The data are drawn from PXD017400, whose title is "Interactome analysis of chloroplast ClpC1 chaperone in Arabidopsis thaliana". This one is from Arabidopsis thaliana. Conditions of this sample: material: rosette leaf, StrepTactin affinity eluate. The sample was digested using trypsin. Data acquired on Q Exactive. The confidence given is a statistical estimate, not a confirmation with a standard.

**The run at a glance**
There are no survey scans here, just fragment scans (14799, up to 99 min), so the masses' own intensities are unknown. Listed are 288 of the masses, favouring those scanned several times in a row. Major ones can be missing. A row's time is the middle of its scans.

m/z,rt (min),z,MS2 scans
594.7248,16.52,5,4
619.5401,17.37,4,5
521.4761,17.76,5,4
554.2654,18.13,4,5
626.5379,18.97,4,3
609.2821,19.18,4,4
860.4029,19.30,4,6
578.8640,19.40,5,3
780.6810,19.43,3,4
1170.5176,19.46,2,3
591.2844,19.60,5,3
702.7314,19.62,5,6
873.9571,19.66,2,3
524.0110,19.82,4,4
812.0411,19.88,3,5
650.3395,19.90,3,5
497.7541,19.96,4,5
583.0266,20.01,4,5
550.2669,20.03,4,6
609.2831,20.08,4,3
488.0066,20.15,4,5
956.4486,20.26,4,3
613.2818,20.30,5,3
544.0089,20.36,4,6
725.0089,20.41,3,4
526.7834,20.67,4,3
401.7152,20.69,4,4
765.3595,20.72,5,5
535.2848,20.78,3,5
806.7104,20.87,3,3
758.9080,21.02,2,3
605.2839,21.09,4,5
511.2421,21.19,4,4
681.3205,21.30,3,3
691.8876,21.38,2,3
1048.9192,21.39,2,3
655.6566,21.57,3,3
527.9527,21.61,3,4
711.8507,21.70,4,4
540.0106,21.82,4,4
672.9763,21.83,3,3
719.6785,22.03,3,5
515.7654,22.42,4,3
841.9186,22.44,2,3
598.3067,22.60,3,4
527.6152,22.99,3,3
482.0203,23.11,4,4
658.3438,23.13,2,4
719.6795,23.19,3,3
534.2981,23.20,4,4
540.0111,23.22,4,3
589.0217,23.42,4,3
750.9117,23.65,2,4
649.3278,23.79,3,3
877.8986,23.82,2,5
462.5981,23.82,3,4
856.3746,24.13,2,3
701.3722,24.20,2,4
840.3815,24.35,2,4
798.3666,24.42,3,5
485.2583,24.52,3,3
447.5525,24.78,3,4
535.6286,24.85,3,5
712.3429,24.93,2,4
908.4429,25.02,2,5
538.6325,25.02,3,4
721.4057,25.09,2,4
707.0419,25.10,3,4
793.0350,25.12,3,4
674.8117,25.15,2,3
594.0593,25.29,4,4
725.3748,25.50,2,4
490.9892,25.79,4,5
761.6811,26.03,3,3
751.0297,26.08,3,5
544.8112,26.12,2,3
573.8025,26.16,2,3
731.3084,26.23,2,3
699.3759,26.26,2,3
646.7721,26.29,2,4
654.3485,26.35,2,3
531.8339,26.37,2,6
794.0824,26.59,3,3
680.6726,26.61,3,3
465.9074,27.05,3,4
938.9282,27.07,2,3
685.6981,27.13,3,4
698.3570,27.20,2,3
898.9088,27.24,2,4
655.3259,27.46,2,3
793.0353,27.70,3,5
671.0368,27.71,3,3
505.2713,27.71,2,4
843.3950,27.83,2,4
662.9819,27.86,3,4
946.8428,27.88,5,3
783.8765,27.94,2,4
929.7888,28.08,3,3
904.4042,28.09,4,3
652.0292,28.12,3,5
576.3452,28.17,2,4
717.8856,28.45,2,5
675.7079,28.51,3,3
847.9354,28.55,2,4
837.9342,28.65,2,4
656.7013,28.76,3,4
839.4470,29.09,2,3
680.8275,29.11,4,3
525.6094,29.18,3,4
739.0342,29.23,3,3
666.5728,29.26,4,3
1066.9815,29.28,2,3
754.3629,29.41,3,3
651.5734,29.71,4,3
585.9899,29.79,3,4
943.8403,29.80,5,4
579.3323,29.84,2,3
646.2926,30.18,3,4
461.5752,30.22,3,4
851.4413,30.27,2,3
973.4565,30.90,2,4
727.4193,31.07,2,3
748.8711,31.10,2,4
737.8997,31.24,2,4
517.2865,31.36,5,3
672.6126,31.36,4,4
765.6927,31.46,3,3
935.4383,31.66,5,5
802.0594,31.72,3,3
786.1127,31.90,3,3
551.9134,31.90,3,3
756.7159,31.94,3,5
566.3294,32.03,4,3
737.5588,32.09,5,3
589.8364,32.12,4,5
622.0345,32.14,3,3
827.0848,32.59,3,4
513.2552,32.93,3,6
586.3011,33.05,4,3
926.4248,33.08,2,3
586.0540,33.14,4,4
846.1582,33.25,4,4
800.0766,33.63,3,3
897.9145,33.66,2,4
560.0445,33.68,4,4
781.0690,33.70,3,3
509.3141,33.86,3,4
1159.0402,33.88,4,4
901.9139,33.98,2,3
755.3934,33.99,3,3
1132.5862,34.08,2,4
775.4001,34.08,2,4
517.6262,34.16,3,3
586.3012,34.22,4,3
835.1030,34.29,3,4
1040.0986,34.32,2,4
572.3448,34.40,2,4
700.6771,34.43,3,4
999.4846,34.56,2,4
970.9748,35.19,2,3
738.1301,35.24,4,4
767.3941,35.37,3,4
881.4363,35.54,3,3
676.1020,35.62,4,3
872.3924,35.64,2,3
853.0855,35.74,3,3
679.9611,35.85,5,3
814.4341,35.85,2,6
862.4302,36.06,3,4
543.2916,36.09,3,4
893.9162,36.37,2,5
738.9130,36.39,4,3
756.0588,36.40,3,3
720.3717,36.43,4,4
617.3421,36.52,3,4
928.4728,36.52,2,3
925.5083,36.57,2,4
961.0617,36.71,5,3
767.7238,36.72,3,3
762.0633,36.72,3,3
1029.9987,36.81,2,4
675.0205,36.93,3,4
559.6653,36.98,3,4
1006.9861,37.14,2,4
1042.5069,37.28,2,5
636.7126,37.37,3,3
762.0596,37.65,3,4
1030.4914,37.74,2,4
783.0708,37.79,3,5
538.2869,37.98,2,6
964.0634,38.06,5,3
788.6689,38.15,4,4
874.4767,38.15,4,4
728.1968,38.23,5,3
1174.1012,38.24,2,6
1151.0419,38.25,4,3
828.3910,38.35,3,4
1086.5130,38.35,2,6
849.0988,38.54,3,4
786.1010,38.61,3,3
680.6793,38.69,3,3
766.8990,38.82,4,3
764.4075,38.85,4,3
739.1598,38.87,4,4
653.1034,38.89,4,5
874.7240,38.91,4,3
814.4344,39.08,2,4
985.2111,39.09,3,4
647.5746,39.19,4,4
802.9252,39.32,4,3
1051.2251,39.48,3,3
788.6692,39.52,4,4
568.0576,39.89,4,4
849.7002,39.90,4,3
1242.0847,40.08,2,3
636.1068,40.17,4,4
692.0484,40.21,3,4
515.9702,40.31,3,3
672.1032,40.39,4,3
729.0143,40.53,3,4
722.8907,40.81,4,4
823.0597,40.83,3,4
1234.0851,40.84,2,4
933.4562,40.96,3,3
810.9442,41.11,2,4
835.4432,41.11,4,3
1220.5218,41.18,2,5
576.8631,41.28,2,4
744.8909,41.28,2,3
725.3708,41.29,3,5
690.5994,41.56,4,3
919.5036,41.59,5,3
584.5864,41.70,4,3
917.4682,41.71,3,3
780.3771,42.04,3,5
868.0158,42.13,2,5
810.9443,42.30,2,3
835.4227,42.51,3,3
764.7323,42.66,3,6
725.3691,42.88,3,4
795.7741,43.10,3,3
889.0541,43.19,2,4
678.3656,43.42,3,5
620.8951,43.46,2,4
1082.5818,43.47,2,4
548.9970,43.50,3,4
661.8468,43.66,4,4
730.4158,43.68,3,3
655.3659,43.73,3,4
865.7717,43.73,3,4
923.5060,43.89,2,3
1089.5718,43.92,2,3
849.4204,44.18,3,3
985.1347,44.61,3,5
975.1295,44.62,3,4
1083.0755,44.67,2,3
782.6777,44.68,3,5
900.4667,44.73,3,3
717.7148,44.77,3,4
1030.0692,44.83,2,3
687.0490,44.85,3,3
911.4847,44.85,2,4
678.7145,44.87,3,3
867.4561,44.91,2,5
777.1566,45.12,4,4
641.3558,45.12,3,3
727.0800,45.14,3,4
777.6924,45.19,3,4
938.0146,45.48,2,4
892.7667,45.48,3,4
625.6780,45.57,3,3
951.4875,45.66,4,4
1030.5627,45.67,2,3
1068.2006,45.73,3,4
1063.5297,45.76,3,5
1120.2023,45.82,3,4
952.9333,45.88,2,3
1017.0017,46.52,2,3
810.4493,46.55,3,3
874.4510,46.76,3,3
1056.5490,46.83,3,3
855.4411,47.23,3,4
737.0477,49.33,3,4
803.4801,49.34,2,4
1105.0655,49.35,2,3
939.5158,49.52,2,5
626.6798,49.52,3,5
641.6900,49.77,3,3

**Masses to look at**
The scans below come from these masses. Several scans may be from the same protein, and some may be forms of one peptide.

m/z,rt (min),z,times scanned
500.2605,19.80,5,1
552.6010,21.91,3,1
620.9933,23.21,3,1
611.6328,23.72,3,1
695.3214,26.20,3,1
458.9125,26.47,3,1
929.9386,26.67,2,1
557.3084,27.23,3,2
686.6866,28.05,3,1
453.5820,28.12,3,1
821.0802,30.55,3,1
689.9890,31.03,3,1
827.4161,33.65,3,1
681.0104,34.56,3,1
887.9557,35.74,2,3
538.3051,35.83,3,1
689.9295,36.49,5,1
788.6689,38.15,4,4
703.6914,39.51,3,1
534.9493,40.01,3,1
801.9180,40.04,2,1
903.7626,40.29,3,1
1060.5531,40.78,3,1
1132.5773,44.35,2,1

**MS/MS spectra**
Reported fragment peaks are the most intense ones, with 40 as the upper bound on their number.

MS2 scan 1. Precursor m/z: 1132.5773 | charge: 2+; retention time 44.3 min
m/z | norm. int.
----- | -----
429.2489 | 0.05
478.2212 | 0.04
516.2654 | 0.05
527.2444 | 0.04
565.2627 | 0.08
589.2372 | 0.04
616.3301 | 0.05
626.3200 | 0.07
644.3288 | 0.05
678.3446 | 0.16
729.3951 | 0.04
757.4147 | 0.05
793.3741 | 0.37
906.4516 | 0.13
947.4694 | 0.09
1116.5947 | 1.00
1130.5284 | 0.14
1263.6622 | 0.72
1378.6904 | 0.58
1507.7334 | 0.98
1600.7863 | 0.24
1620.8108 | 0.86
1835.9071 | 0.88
Rank 1: LSEVSQLEDFPLIDLSSTDR [99%]
Source protein: Protein DOWNY MILDEW RESISTANCE 6 (DMR6, Q9FLV0)
Annotated peaks:
478.22  y4
516.27  b5
565.26  y5
616.33  a6
626.32  b6-H2O
644.33  b6
678.34  y6
757.41  b7
793.37  y7
906.45  y8
1116.59  y10
1130.53  b10-H2O
1263.66  y11
1378.69  y12
1507.73  y13
1620.81  y14
1835.91  y16

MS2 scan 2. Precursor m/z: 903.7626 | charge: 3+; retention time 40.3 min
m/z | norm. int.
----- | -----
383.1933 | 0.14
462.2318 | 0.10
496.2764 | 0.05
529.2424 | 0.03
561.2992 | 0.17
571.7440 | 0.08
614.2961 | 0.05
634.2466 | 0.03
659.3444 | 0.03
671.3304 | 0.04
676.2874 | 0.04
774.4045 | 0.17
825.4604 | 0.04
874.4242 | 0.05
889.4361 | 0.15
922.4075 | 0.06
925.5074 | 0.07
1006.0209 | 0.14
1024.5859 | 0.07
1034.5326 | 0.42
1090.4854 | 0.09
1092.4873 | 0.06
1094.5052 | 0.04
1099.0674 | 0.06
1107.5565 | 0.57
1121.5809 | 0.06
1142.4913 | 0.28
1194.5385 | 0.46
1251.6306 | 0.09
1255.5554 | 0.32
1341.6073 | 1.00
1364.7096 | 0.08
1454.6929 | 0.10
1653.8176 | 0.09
Rank 1: YAM(ox)KPDEAYGLIFSW(diox)DNVVADTR [40%]
Source protein: Haloacid dehalogenase-like hydrolase superfamily protein (A0A097PQ70), if the peptide is right
Annotated peaks:
462.23  y4
561.30  y5
571.74  b10^2
774.40  y7
889.44  y8
922.41  b8
1090.49  y9-NH3
1142.49  b10
1194.54  y10
1255.56  b11
1341.61  y11
1454.69  y12

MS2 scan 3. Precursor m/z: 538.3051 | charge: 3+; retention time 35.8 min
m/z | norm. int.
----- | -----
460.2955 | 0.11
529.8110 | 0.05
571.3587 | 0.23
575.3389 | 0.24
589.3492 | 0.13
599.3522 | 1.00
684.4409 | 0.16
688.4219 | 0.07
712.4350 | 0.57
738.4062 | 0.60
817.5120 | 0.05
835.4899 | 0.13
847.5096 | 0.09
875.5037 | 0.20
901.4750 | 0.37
Rank 1: LRLSEIYYDSLLK [90%]
Source protein: Haloacid dehalogenase-like hydrolase superfamily protein (A0A097PQ70)
Annotated peaks:
571.36  a5
575.34  y5
599.35  b5
684.44  a6
712.44  b6
738.41  y6
847.51  a7
875.50  b7
901.48  y7

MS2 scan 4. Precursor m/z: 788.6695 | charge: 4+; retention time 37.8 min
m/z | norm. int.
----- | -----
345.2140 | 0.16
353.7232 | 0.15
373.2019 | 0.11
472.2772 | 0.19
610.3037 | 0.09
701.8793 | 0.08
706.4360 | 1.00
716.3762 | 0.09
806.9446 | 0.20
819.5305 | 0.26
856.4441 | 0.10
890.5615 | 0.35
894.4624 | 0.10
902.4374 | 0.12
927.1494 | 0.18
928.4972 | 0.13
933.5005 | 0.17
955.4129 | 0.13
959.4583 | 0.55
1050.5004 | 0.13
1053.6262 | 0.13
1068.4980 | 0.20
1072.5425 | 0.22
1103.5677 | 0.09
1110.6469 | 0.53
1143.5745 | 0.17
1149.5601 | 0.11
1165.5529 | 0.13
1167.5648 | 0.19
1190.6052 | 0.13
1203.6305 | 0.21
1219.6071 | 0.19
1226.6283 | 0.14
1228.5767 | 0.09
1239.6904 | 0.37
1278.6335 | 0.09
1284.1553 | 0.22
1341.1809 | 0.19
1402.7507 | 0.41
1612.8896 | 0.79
Rank 1: TTGIVLDSGDGVSHTVPIYEGYALPHAILR [85%]
Source protein: Actin-7 (ACT7, P53492) (or a close relative)
Annotated peaks:
345.21  y6-NH3^2
353.72  y6^2
373.20  b4
472.28  b5
701.88  y12^2
706.44  y6
806.94  y14^2
819.53  y7
856.44  y24^3
890.56  y8
927.15  y26^3
959.46  b10
1053.63  y9
1110.65  y10
1226.63  y23^2
1239.69  y11
1284.16  y24^2
1402.75  y12
1612.89  y14

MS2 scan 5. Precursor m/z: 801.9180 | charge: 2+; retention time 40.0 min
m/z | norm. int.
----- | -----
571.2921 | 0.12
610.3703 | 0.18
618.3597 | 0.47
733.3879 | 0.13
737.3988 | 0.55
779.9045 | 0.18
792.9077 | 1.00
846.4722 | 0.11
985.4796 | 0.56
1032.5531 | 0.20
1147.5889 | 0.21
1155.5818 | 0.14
Rank 1: EGLRDWLDAVTTAR [99%]
Source protein: Haloacid dehalogenase-like hydrolase superfamily protein (A0A097PQ70)
Annotated peaks:
571.29  b5
618.36  y6
733.39  y7
737.40  y13^2
792.91  parent-H2O^2
846.47  y8
985.48  b8
1032.55  y9
1147.59  y10
1155.58  b10

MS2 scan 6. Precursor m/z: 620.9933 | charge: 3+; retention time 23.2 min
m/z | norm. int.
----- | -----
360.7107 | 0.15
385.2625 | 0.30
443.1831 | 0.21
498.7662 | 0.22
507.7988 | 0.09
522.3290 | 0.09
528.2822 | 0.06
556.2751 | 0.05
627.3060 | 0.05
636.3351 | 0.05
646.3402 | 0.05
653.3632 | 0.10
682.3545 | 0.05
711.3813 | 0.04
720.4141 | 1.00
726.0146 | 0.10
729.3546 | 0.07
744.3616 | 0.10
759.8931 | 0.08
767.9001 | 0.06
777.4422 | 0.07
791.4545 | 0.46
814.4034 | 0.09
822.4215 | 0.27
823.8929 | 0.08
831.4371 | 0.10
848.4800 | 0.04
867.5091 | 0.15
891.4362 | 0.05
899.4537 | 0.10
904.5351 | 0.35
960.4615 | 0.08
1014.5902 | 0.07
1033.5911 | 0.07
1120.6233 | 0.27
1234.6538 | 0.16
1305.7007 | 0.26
Rank 1: (cam)-AAQDIANSELAPTHPIR [65%]
Source protein: 14-3-3-like protein GF14 chi (GRF1, P42643), if the peptide is right
Annotated peaks:
360.71  y6^2
385.26  y3
443.18  b4
528.28  a5
556.28  b5
627.31  b6
720.41  y6
791.45  y7
822.42  y15-H2O^2
831.44  y15^2
904.54  y8
1033.59  y9
1120.62  y10
1234.65  y11
1305.70  y12

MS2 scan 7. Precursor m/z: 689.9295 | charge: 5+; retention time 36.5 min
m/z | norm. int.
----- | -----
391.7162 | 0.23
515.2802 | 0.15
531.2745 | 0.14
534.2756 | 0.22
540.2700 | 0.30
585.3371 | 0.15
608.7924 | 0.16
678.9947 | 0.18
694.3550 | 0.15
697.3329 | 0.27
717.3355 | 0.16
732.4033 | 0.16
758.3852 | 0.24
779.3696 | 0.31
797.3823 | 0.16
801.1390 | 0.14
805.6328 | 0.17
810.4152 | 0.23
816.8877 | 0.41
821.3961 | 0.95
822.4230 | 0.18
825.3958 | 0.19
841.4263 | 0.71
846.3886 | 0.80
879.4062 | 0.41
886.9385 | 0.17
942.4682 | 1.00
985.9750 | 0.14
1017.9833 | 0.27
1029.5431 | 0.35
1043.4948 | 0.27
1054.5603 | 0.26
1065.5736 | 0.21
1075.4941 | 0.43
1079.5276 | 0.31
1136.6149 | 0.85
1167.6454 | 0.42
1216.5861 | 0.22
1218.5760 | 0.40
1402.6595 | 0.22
Rank 1: YPIEHGIVSNWDDM(ox)EKIWHHTFYNELR [99%]
Source protein: Actin-7 (ACT7, P53492) (or a close relative)
Annotated peaks:
540.27  y8^2
608.79  y9^2
678.99  y15^3
694.36  y5
697.33  b6
717.34  y16^3
758.39  y11^2
779.37  y17^3
810.42  b7
822.42  y12^2
841.43  y6
846.39  y19^3
879.41  y20^3
886.94  y13^2
942.47  y7
1017.98  y15^2
1043.49  y16-CH4SO^2
1075.49  y16^2
1079.53  y8
1216.59  y9
1402.66  y10

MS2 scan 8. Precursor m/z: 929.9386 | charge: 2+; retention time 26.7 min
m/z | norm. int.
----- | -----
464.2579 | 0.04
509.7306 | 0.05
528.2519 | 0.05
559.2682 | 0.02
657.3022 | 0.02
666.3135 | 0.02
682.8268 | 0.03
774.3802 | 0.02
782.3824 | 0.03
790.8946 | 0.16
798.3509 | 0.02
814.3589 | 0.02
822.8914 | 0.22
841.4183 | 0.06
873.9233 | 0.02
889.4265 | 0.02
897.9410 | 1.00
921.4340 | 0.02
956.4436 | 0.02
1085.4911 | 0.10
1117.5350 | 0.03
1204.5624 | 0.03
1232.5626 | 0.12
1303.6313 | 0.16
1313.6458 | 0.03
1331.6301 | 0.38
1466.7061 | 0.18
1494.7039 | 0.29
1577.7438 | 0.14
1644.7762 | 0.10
Rank 1: (ac)-ATPGASSARDEFVYM(ox)AK [90%]
Source protein: 14-3-3-like protein GF14 chi (GRF1, P42643)
Annotated peaks:
509.73  y8^2
528.25  y4
666.31  b13^2
774.38  y6
790.89  y15-CH4SO^2
822.89  y15^2
841.42  b9
897.94  parent-CH4SO^2
921.43  parent-NH3^2
956.44  b10
1085.49  b11
1204.56  a12
1232.56  b12
1303.63  a13
1331.63  b13
1466.71  a14
1494.70  b14
1644.78  y15

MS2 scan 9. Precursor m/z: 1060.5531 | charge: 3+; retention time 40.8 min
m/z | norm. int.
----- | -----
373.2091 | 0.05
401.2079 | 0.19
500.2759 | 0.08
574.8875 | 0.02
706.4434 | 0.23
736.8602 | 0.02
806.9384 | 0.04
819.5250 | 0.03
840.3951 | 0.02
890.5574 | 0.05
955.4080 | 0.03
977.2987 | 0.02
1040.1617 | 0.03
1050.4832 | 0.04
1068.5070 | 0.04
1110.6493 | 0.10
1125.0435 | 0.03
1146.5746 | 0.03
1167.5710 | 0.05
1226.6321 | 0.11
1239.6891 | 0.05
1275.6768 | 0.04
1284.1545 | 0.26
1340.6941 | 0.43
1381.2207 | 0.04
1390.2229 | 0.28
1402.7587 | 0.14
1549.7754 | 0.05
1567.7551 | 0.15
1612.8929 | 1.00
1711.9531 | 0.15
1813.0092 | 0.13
Rank 1: (fo)-TTGIVLDSGDGVSHTVPIYEGYALPHAILR [15%]; else T(fo)TGIVLDSGDGVSHTVPIYEGYALPHAILR [10%]; else TT(fo)GIVLDSGDGVSHTVPIYEGYALPHAILR [10%]
Localization is not certain.
Source protein: Actin-7 (ACT7, P53492) (or a close relative), if the peptide is right
Annotated peaks, assuming the first:
373.21  a4
401.21  b4
500.28  b5
706.44  y6
806.94  y14^2
819.53  y7
890.56  y8
1110.65  y10
1226.63  y23^2
1239.69  y11
1284.15  y24^2
1340.69  y25^2
1381.22  y26-H2O^2
1390.22  y26^2
1402.76  y12
1549.78  b16-H2O
1567.76  b16
1612.89  y14
1711.95  y15
1813.01  y16

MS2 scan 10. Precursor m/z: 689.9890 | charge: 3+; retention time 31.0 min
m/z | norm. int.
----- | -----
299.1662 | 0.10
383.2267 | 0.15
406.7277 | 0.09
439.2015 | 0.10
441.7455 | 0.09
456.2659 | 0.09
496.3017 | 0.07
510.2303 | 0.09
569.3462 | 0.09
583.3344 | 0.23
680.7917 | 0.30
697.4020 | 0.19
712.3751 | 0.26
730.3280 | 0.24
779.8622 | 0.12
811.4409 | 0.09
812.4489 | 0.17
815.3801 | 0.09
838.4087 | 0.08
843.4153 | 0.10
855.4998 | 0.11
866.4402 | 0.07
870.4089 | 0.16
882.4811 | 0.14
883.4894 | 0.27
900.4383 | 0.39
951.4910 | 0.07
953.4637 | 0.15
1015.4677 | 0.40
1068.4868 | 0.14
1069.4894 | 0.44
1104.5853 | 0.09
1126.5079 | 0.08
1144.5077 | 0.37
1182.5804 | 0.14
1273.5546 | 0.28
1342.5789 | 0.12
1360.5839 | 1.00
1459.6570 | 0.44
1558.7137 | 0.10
Rank 1: YFQAVVSEEDGMESIAHR [99%]
Source protein: Haloacid dehalogenase-like hydrolase superfamily protein (A0A097PQ70)
Annotated peaks:
439.20  b3
496.30  y4
510.23  b4
583.33  y5
680.79  y12^2
712.38  y6
730.33  y13^2
779.86  y14^2
815.38  y15^2
843.42  y7
870.41  y16-H2O^2
900.44  y8
1015.47  y9
1126.51  y10-H2O
1144.51  y10
1273.55  y11
1342.58  y12-H2O
1360.58  y12
1459.66  y13
1558.71  y14

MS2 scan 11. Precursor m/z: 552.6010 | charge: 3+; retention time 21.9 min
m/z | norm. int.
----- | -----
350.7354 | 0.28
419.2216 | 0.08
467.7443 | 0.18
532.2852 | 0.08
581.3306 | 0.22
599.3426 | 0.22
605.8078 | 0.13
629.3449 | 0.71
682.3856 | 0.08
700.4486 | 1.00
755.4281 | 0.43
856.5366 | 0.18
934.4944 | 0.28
Rank 1: SETQFEPHAPPPYR [90%]
Source protein: Ricin B-like lectin EULS3 (EULS3, Q945P1)
Annotated peaks:
419.22  y7^2
467.74  y8^2
532.29  y4
605.81  y10^2
629.34  y5
934.49  y8

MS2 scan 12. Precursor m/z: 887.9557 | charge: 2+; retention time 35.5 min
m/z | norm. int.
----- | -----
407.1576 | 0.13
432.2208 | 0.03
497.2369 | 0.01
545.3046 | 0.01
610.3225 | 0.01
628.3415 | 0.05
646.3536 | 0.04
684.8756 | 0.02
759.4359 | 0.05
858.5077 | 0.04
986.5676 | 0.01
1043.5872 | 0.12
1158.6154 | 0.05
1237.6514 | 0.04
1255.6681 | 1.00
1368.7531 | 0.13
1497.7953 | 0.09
Rank 1: NYELPDGQVITIGAER [99%]
Source protein: Actin-7 (ACT7, P53492) (or a close relative)
Annotated peaks:
407.16  b3
432.22  y4
497.24  internal-PDGQV
545.30  y5
610.32  internal-PDGQVI
628.34  y12^2
646.35  y6
684.88  y13^2
759.44  y7
858.51  y8
986.57  y9
1043.59  y10
1158.62  y11
1237.65  y12-H2O
1255.67  y12
1368.75  y13
1497.80  y14

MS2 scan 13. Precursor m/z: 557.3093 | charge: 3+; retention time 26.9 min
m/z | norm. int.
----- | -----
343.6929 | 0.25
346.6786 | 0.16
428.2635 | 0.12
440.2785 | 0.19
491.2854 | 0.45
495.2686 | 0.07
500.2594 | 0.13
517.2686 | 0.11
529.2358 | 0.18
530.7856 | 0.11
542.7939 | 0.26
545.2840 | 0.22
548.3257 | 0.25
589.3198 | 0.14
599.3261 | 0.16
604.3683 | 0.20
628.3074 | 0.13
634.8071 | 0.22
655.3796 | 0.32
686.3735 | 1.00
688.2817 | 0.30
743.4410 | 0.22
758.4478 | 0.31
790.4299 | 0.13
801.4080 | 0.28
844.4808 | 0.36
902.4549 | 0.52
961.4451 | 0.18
Rank 1: AKDLVQITDPAEIEK [90%]
Source protein: Glutamyl-tRNA(Gln) amidotransferase subunit B, chloroplastic/mitochondrial (GATB, Q9FV81)
Annotated peaks:
343.69  y6^2
589.32  y5
655.38  b6
686.37  y6
801.41  y7
902.45  y8

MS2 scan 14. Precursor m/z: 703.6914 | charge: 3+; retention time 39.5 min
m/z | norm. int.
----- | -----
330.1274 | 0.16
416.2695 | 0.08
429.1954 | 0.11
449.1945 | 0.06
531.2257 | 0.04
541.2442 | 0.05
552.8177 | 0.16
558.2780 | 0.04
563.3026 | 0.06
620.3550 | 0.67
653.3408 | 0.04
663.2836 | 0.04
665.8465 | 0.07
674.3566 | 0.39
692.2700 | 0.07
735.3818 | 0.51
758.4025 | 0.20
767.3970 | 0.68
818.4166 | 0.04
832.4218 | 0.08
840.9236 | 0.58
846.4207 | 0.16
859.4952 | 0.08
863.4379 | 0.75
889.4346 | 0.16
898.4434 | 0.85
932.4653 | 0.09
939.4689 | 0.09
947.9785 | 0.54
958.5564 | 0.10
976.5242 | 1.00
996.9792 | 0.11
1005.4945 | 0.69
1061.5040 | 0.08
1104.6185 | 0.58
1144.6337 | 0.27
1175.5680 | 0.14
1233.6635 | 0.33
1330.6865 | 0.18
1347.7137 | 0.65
Rank 1: VDVDFWNEKLQDGFLQR [90%]
Source protein: Haloacid dehalogenase-like hydrolase superfamily protein (A0A097PQ70)
Annotated peaks:
429.20  b4
552.82  y9^2
620.36  y5
665.85  y11-NH3^2
674.36  y11^2
735.38  y6
767.40  y12^2
832.42  y13-NH3^2
840.92  y13^2
846.42  y7-NH3
863.44  y7
889.43  y14-H2O^2
898.44  y14^2
939.47  y15-NH3^2
947.98  y15^2
976.52  y8
996.98  y16-NH3^2
1005.49  y16^2
1104.62  y9
1233.66  y10
1330.69  y11-NH3
1347.71  y11

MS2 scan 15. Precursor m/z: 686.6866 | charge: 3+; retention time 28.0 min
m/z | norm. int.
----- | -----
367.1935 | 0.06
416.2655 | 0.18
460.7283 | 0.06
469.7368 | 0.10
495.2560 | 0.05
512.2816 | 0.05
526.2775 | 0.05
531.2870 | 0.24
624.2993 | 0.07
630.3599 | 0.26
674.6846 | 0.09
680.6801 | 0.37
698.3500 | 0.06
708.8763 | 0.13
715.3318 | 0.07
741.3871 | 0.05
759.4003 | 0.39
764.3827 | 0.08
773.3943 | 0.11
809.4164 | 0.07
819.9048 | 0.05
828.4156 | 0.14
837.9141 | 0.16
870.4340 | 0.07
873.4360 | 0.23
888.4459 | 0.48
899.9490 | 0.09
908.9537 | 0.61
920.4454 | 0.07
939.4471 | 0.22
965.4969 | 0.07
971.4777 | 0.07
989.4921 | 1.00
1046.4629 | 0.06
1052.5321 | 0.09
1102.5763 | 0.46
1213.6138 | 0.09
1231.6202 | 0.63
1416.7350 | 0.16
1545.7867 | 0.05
Rank 1: QLAAEEGKEITEEVDIQR [99%]
Source protein: Haloacid dehalogenase-like hydrolase superfamily protein (A0A097PQ70)
Annotated peaks:
416.27  y3
469.74  b9-H2O^2
495.26  y8^2
526.28  b10-H2O^2
531.29  y4
624.30  b6-H2O
630.36  y5
680.68  parent-H2O^3
708.88  y12^2
741.39  y6-H2O
759.40  y6
764.38  b14^2
773.39  y13^2
809.42  b8-H2O
837.91  y14^2
870.43  y7-H2O
873.44  y15^2
888.45  y7
899.95  y16-H2O^2
908.95  y16^2
939.45  b9-NH3
965.50  y17^2
971.48  y8-H2O
989.49  y8
1052.53  b10-NH3
1102.58  y9
1213.61  y10-H2O
1231.62  y10
1416.74  y12
1545.79  y13

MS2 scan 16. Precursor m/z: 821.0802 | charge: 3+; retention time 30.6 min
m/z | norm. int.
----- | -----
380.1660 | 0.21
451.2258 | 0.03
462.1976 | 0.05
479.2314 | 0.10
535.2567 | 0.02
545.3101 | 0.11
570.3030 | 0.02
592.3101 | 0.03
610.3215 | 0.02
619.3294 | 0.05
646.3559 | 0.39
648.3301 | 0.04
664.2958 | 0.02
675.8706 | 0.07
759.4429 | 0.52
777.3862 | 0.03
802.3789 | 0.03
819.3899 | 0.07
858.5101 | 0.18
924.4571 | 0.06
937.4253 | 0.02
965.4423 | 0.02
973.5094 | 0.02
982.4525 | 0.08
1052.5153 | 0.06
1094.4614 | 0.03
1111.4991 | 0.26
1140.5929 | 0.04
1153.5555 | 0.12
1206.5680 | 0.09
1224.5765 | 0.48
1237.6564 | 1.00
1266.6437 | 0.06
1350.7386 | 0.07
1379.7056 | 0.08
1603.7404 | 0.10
Rank 1: SSSSVEKNYELPD(-h2o)GQVITIGAER [40%]
Source protein: Actin-7 (ACT7, P53492), if the peptide is right
Annotated peaks:
479.23  internal-PD(-h2o)GQV
535.26  internal-EKNY
545.31  y5
592.31  internal-PD(-h2o)GQVI
610.32  y12-H2O^2
619.33  y12^2
646.36  y6
675.87  y13^2
759.44  y7
802.38  b15^2
819.39  b8
858.51  y8
965.44  b9-NH3
982.45  b9
1094.46  b10-NH3
1111.50  b10
1140.59  y11
1206.57  b11-H2O
1224.58  b11
1237.66  y12
1350.74  y13
1603.74  b15

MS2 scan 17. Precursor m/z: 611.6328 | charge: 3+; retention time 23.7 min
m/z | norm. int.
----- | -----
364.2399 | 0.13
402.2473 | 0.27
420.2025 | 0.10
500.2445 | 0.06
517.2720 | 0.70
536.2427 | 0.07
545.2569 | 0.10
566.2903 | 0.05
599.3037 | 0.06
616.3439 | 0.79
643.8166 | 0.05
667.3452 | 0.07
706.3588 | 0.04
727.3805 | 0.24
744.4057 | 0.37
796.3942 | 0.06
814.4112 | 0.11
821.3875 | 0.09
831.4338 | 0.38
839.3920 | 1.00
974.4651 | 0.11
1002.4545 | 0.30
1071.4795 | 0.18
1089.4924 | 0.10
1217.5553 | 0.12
Rank 1: LLHSDTGDYSQVDLNR [99%]
Source protein: Glutamyl-tRNA(Gln) amidotransferase subunit B, chloroplastic/mitochondrial (GATB, Q9FV81)
Annotated peaks:
364.24  b3
402.25  y3
420.20  b8^2
500.24  y4-NH3
517.27  y4
536.24  b10-H2O^2
545.26  b10^2
566.29  b5
616.34  y5
667.35  b6
706.36  b7-H2O
727.38  y6-NH3
744.41  y6
814.41  y7-NH3
821.39  b8-H2O
831.43  y7
839.39  b8
974.47  a9
1002.45  b9
1071.48  b10-H2O
1089.49  b10
1217.56  b11

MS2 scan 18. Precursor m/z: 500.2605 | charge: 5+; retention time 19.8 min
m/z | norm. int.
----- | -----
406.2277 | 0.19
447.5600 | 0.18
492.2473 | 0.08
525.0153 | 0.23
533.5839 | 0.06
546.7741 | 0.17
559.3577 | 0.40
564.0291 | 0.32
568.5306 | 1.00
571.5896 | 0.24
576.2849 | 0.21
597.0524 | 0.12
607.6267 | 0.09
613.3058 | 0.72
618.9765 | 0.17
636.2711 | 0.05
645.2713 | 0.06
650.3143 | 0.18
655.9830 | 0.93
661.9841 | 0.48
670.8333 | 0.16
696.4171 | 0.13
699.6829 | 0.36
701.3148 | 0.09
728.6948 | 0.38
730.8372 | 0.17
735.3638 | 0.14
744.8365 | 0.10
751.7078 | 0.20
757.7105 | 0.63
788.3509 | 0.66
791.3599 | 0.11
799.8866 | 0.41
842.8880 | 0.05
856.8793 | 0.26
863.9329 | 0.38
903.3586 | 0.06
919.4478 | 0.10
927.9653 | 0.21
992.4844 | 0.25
Rank 1: IISSIEQKEESRGNDDHVTAIR [99%]
Source protein: 14-3-3-like protein GF14 omega (GRF2, Q01525)
Annotated peaks:
406.23  y7^2
447.56  y12^3
533.58  y14^3
559.36  y5
576.28  y15^3
618.98  y16^3
661.98  y17^3
670.83  y12^2
696.42  y6
699.68  y18^3
728.69  y19^3
735.36  y13^2
757.71  y20^3
791.36  y14-NH3^2
799.89  y14^2
863.93  y15^2
919.45  y16-NH3^2
927.97  y16^2
992.48  y17^2

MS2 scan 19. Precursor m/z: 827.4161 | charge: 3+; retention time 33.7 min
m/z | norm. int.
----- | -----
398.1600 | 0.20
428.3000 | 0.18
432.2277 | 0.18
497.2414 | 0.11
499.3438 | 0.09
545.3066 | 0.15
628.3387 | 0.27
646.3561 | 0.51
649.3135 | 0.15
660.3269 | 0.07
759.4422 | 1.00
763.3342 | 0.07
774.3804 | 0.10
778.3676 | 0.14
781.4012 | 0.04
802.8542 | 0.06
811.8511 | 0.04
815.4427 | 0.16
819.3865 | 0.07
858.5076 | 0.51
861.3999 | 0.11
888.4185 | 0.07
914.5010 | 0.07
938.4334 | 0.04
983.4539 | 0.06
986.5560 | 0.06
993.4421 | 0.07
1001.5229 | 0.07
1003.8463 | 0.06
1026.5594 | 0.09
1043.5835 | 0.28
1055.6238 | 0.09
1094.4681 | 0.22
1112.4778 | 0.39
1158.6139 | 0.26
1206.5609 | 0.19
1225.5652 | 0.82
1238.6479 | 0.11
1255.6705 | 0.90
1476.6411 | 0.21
Relative to scan 12, this peptide measures about 705.33 Da heavier. Shared peaks include that scan's y6, y7, y8, y9, y10, y11, y12 and y12^2. Shifted by that mass: that scan's b3 to 1112.48 (b10 here).
Rank 1: SSSSVEKN(deam)YELPDGQVITIGAER [55%]
Source protein: Actin-7 (ACT7, P53492), if the peptide is right
Annotated peaks:
432.23  y4
497.24  internal-PDGQV
545.31  y5
628.34  y12^2
646.36  y6
759.44  y7
802.85  b15-H2O^2
858.51  y8
861.40  b16^2
986.56  y9
1026.56  y10-NH3
1043.58  y10
1094.47  b10-H2O
1112.48  b10
1158.61  y11
1225.57  b11
1238.65  y12-NH3
1255.67  y12
1476.64  b14-H2O

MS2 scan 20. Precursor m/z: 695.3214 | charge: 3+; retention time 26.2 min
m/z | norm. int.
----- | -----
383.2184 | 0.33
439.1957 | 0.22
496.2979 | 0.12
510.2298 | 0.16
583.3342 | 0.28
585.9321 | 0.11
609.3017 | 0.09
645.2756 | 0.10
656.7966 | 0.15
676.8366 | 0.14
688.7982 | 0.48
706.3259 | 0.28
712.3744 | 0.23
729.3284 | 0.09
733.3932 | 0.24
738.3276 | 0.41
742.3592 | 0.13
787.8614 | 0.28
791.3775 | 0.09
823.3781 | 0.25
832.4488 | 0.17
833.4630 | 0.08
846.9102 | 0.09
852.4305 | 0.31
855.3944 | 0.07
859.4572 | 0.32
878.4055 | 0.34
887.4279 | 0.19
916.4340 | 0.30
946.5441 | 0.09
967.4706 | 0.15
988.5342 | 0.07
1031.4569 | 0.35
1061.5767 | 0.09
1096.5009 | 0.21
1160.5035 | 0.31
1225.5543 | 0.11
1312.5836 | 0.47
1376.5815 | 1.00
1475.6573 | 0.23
Compared with scan 10, the neutral mass is about 16.00 Da heavier. Recurring here: that scan's b3, b4, y4, y5 and y6. Moved by the same mass, divided by the ion's charge: that scan's y8 to 916.43, y9 to 1031.46, y10 to 1160.50, y12 to 1376.58, y12^2 to 688.80.
Rank 1: YFQAVVSEEDGM(ox)ESIAHR [99%]
Source protein: Haloacid dehalogenase-like hydrolase superfamily protein (A0A097PQ70)
Annotated peaks:
383.22  y3
439.20  b3
496.30  y4
510.23  b4
583.33  y5
609.30  b5
645.28  y11^2
656.80  y12-CH4SO^2
688.80  y12^2
706.33  y13-CH4SO^2
712.37  y6
729.33  y13-H2O^2
738.33  y13^2
787.86  y14^2
791.38  y15-CH4SO^2
823.38  y15^2
852.43  y8-CH4SO
878.41  y16-H2O^2
916.43  y8
1031.46  y9
1096.50  y10-CH4SO
1160.50  y10
1225.55  b11
1312.58  y12-CH4SO
1376.58  y12
1475.66  y13

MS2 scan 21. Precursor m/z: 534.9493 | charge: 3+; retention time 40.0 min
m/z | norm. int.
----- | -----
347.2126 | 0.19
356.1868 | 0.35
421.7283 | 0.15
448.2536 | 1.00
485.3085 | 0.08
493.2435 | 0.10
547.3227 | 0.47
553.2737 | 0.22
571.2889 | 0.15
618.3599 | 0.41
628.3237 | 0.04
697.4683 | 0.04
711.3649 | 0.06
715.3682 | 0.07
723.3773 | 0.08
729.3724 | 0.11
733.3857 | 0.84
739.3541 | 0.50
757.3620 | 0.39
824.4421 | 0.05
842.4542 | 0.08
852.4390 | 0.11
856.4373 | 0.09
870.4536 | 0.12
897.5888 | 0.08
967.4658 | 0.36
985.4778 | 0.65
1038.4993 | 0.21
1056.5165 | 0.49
Same neutral mass as scan 5, at another charge and at about the same time. The peaks in common include scan 5's b5, b8, y6 and y7.
Rank 1: EGLRDWLDAVTTAR [90%]
Source protein: Haloacid dehalogenase-like hydrolase superfamily protein (A0A097PQ70)
Annotated peaks:
448.25  y4
493.24  b8^2
547.32  y5
553.27  b5-H2O
571.29  b5
618.36  y6
729.37  a6
733.39  y7
739.35  b6-H2O
757.36  b6
842.45  a7
852.44  b7-H2O
870.45  b7
967.47  b8-H2O
985.48  b8
1038.50  b9-H2O
1056.52  b9

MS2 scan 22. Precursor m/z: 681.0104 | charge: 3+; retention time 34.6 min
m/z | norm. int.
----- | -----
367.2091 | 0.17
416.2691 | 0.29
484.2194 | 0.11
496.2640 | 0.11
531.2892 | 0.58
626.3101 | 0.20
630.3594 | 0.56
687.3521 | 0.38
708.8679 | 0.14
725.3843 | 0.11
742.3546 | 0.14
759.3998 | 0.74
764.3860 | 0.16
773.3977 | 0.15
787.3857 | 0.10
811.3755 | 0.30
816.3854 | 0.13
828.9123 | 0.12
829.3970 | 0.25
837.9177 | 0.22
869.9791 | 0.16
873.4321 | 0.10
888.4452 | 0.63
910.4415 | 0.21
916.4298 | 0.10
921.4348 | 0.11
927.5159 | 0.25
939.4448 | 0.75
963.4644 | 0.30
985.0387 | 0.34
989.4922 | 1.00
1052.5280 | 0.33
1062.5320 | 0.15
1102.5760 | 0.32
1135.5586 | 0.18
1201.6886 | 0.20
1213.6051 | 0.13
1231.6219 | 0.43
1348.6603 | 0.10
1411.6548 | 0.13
Against scan 15, the neutral mass is about 17.03 Da lighter. Shared peaks include scan 15's y7, y8, y9, y10, y12^2, y13^2, y14^2 and y15^2.
Rank 1: (pyro)-QLAAEEGKEITEEVDIQR [99%]
Source protein: Haloacid dehalogenase-like hydrolase superfamily protein (A0A097PQ70)
Annotated peaks:
531.29  y4
630.36  y5
708.87  y12^2
759.40  y6
764.39  y13-H2O^2
773.40  y13^2
828.91  y14-H2O^2
829.40  y14-NH3^2
837.92  y14^2
873.43  y15^2
888.45  y7
921.43  b9-H2O
939.44  b9
989.49  y8
1052.53  b10
1102.58  y9
1135.56  b11-H2O
1213.61  y10-H2O
1231.62  y10
1411.65  b13

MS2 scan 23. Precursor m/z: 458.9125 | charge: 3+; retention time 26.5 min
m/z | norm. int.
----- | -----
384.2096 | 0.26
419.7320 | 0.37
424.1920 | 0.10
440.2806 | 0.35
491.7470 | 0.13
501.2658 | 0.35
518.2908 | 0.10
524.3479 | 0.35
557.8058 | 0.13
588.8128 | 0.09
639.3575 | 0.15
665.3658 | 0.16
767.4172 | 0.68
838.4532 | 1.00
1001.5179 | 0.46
Rank 1: LM(ox)LYAGADHVLR [90%]
Source protein: Haloacid dehalogenase-like hydrolase superfamily protein (A0A097PQ70)
Annotated peaks:
384.21  y7^2
419.73  y8^2
424.19  internal-M(ox)LY
501.27  y9^2
557.81  y10^2
639.36  y5
767.42  y7
838.45  y8
1001.52  y9

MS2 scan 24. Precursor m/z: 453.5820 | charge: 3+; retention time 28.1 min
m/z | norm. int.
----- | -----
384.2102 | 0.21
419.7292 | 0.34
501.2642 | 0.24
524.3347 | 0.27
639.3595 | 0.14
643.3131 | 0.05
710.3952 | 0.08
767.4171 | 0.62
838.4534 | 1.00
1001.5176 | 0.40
Relative to scan 23, the neutral mass is about 15.99 Da lighter. Recurring here: that scan's y5, y7, y7^2, y8, y8^2, y9 and y9^2.
Rank 1: LMLYAGADHVLR [99%]
Source protein: Haloacid dehalogenase-like hydrolase superfamily protein (A0A097PQ70)
Annotated peaks:
384.21  y7^2
419.73  y8^2
501.26  y9^2
524.33  y4
639.36  y5
710.40  y6
767.42  y7
838.45  y8
1001.52  y9

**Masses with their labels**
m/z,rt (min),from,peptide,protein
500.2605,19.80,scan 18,IISSIEQKEESRGNDDHVTAIR,GRF2
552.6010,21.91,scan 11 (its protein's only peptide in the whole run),SETQFEPHAPPPYR,EULS3 (rests on one peptide)
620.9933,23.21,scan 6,(cam)-AAQDIANSELAPTHPIR (uncertain),"GRF1, if the peptide is right"
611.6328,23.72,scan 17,LLHSDTGDYSQVDLNR,GATB
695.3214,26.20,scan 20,YFQAVVSEEDGM(ox)ESIAHR,Haloacid dehalogenase-like hydrolase superfamily protein (A0A097PQ70)
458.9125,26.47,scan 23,LM(ox)LYAGADHVLR,Haloacid dehalogenase-like hydrolase superfamily protein (A0A097PQ70)
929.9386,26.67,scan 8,(ac)-ATPGASSARDEFVYM(ox)AK,GRF1
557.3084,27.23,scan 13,AKDLVQITDPAEIEK,GATB
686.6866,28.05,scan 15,QLAAEEGKEITEEVDIQR,Haloacid dehalogenase-like hydrolase superfamily protein (A0A097PQ70)
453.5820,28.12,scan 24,LMLYAGADHVLR,Haloacid dehalogenase-like hydrolase superfamily protein (A0A097PQ70)
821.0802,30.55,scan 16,SSSSVEKNYELPD(-h2o)GQVITIGAER (only a guess),"ACT7, if the peptide is right"
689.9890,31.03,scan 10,YFQAVVSEEDGMESIAHR,Haloacid dehalogenase-like hydrolase superfamily protein (A0A097PQ70)
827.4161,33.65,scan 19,SSSSVEKN(deam)YELPDGQVITIGAER (uncertain),"ACT7, if the peptide is right"
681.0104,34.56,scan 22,(pyro)-QLAAEEGKEITEEVDIQR,Haloacid dehalogenase-like hydrolase superfamily protein (A0A097PQ70)
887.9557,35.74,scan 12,NYELPDGQVITIGAER,ACT7 (or a close relative)
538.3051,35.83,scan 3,LRLSEIYYDSLLK,Haloacid dehalogenase-like hydrolase superfamily protein (A0A097PQ70)
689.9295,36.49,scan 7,YPIEHGIVSNWDDM(ox)EKIWHHTFYNELR,ACT7 (or a close relative)
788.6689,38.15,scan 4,TTGIVLDSGDGVSHTVPIYEGYALPHAILR,ACT7 (or a close relative)
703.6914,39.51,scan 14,VDVDFWNEKLQDGFLQR,Haloacid dehalogenase-like hydrolase superfamily protein (A0A097PQ70)
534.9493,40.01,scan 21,EGLRDWLDAVTTAR,Haloacid dehalogenase-like hydrolase superfamily protein (A0A097PQ70)
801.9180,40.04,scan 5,EGLRDWLDAVTTAR,Haloacid dehalogenase-like hydrolase superfamily protein (A0A097PQ70)
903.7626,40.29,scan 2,YAM(ox)KPDEAYGLIFSW(diox)DNVVADTR (only a guess),"Haloacid dehalogenase-like hydrolase superfamily protein (A0A097PQ70), if the peptide is right"
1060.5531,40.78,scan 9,(fo)-TTGIVLDSGDGVSHTVPIYEGYALPHAILR (only a guess),"ACT7 (or a close relative), if the peptide is right"
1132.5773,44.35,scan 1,LSEVSQLEDFPLIDLSSTDR,DMR6

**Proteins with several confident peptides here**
- Scans 3, 5, 10, 14, 15, 20, 21, 22, 23 and 24: 6 peptides of Haloacid dehalogenase-like hydrolase superfamily protein (A0A097PQ70). These scans cover residues 28-44, 78-107, 124-136, 142-155 and 181-198 of its 296 residues. Scan 2 may belong here too.
- Scans 4, 7 and 12: 3 peptides of Actin-7 (ACT7, P53492). These scans cover residues 71-97, 150-179 and 241-256 of its 377 residues. Each could also come from a close relative. Scans 9, 16 and 19 may belong here too.
- Scans 13 and 17: 2 peptides of Glutamyl-tRNA(Gln) amidotransferase subunit B, chloroplastic/mitochondrial (GATB, Q9FV81). These scans cover residues 201-216 and 480-494 of its 550 residues.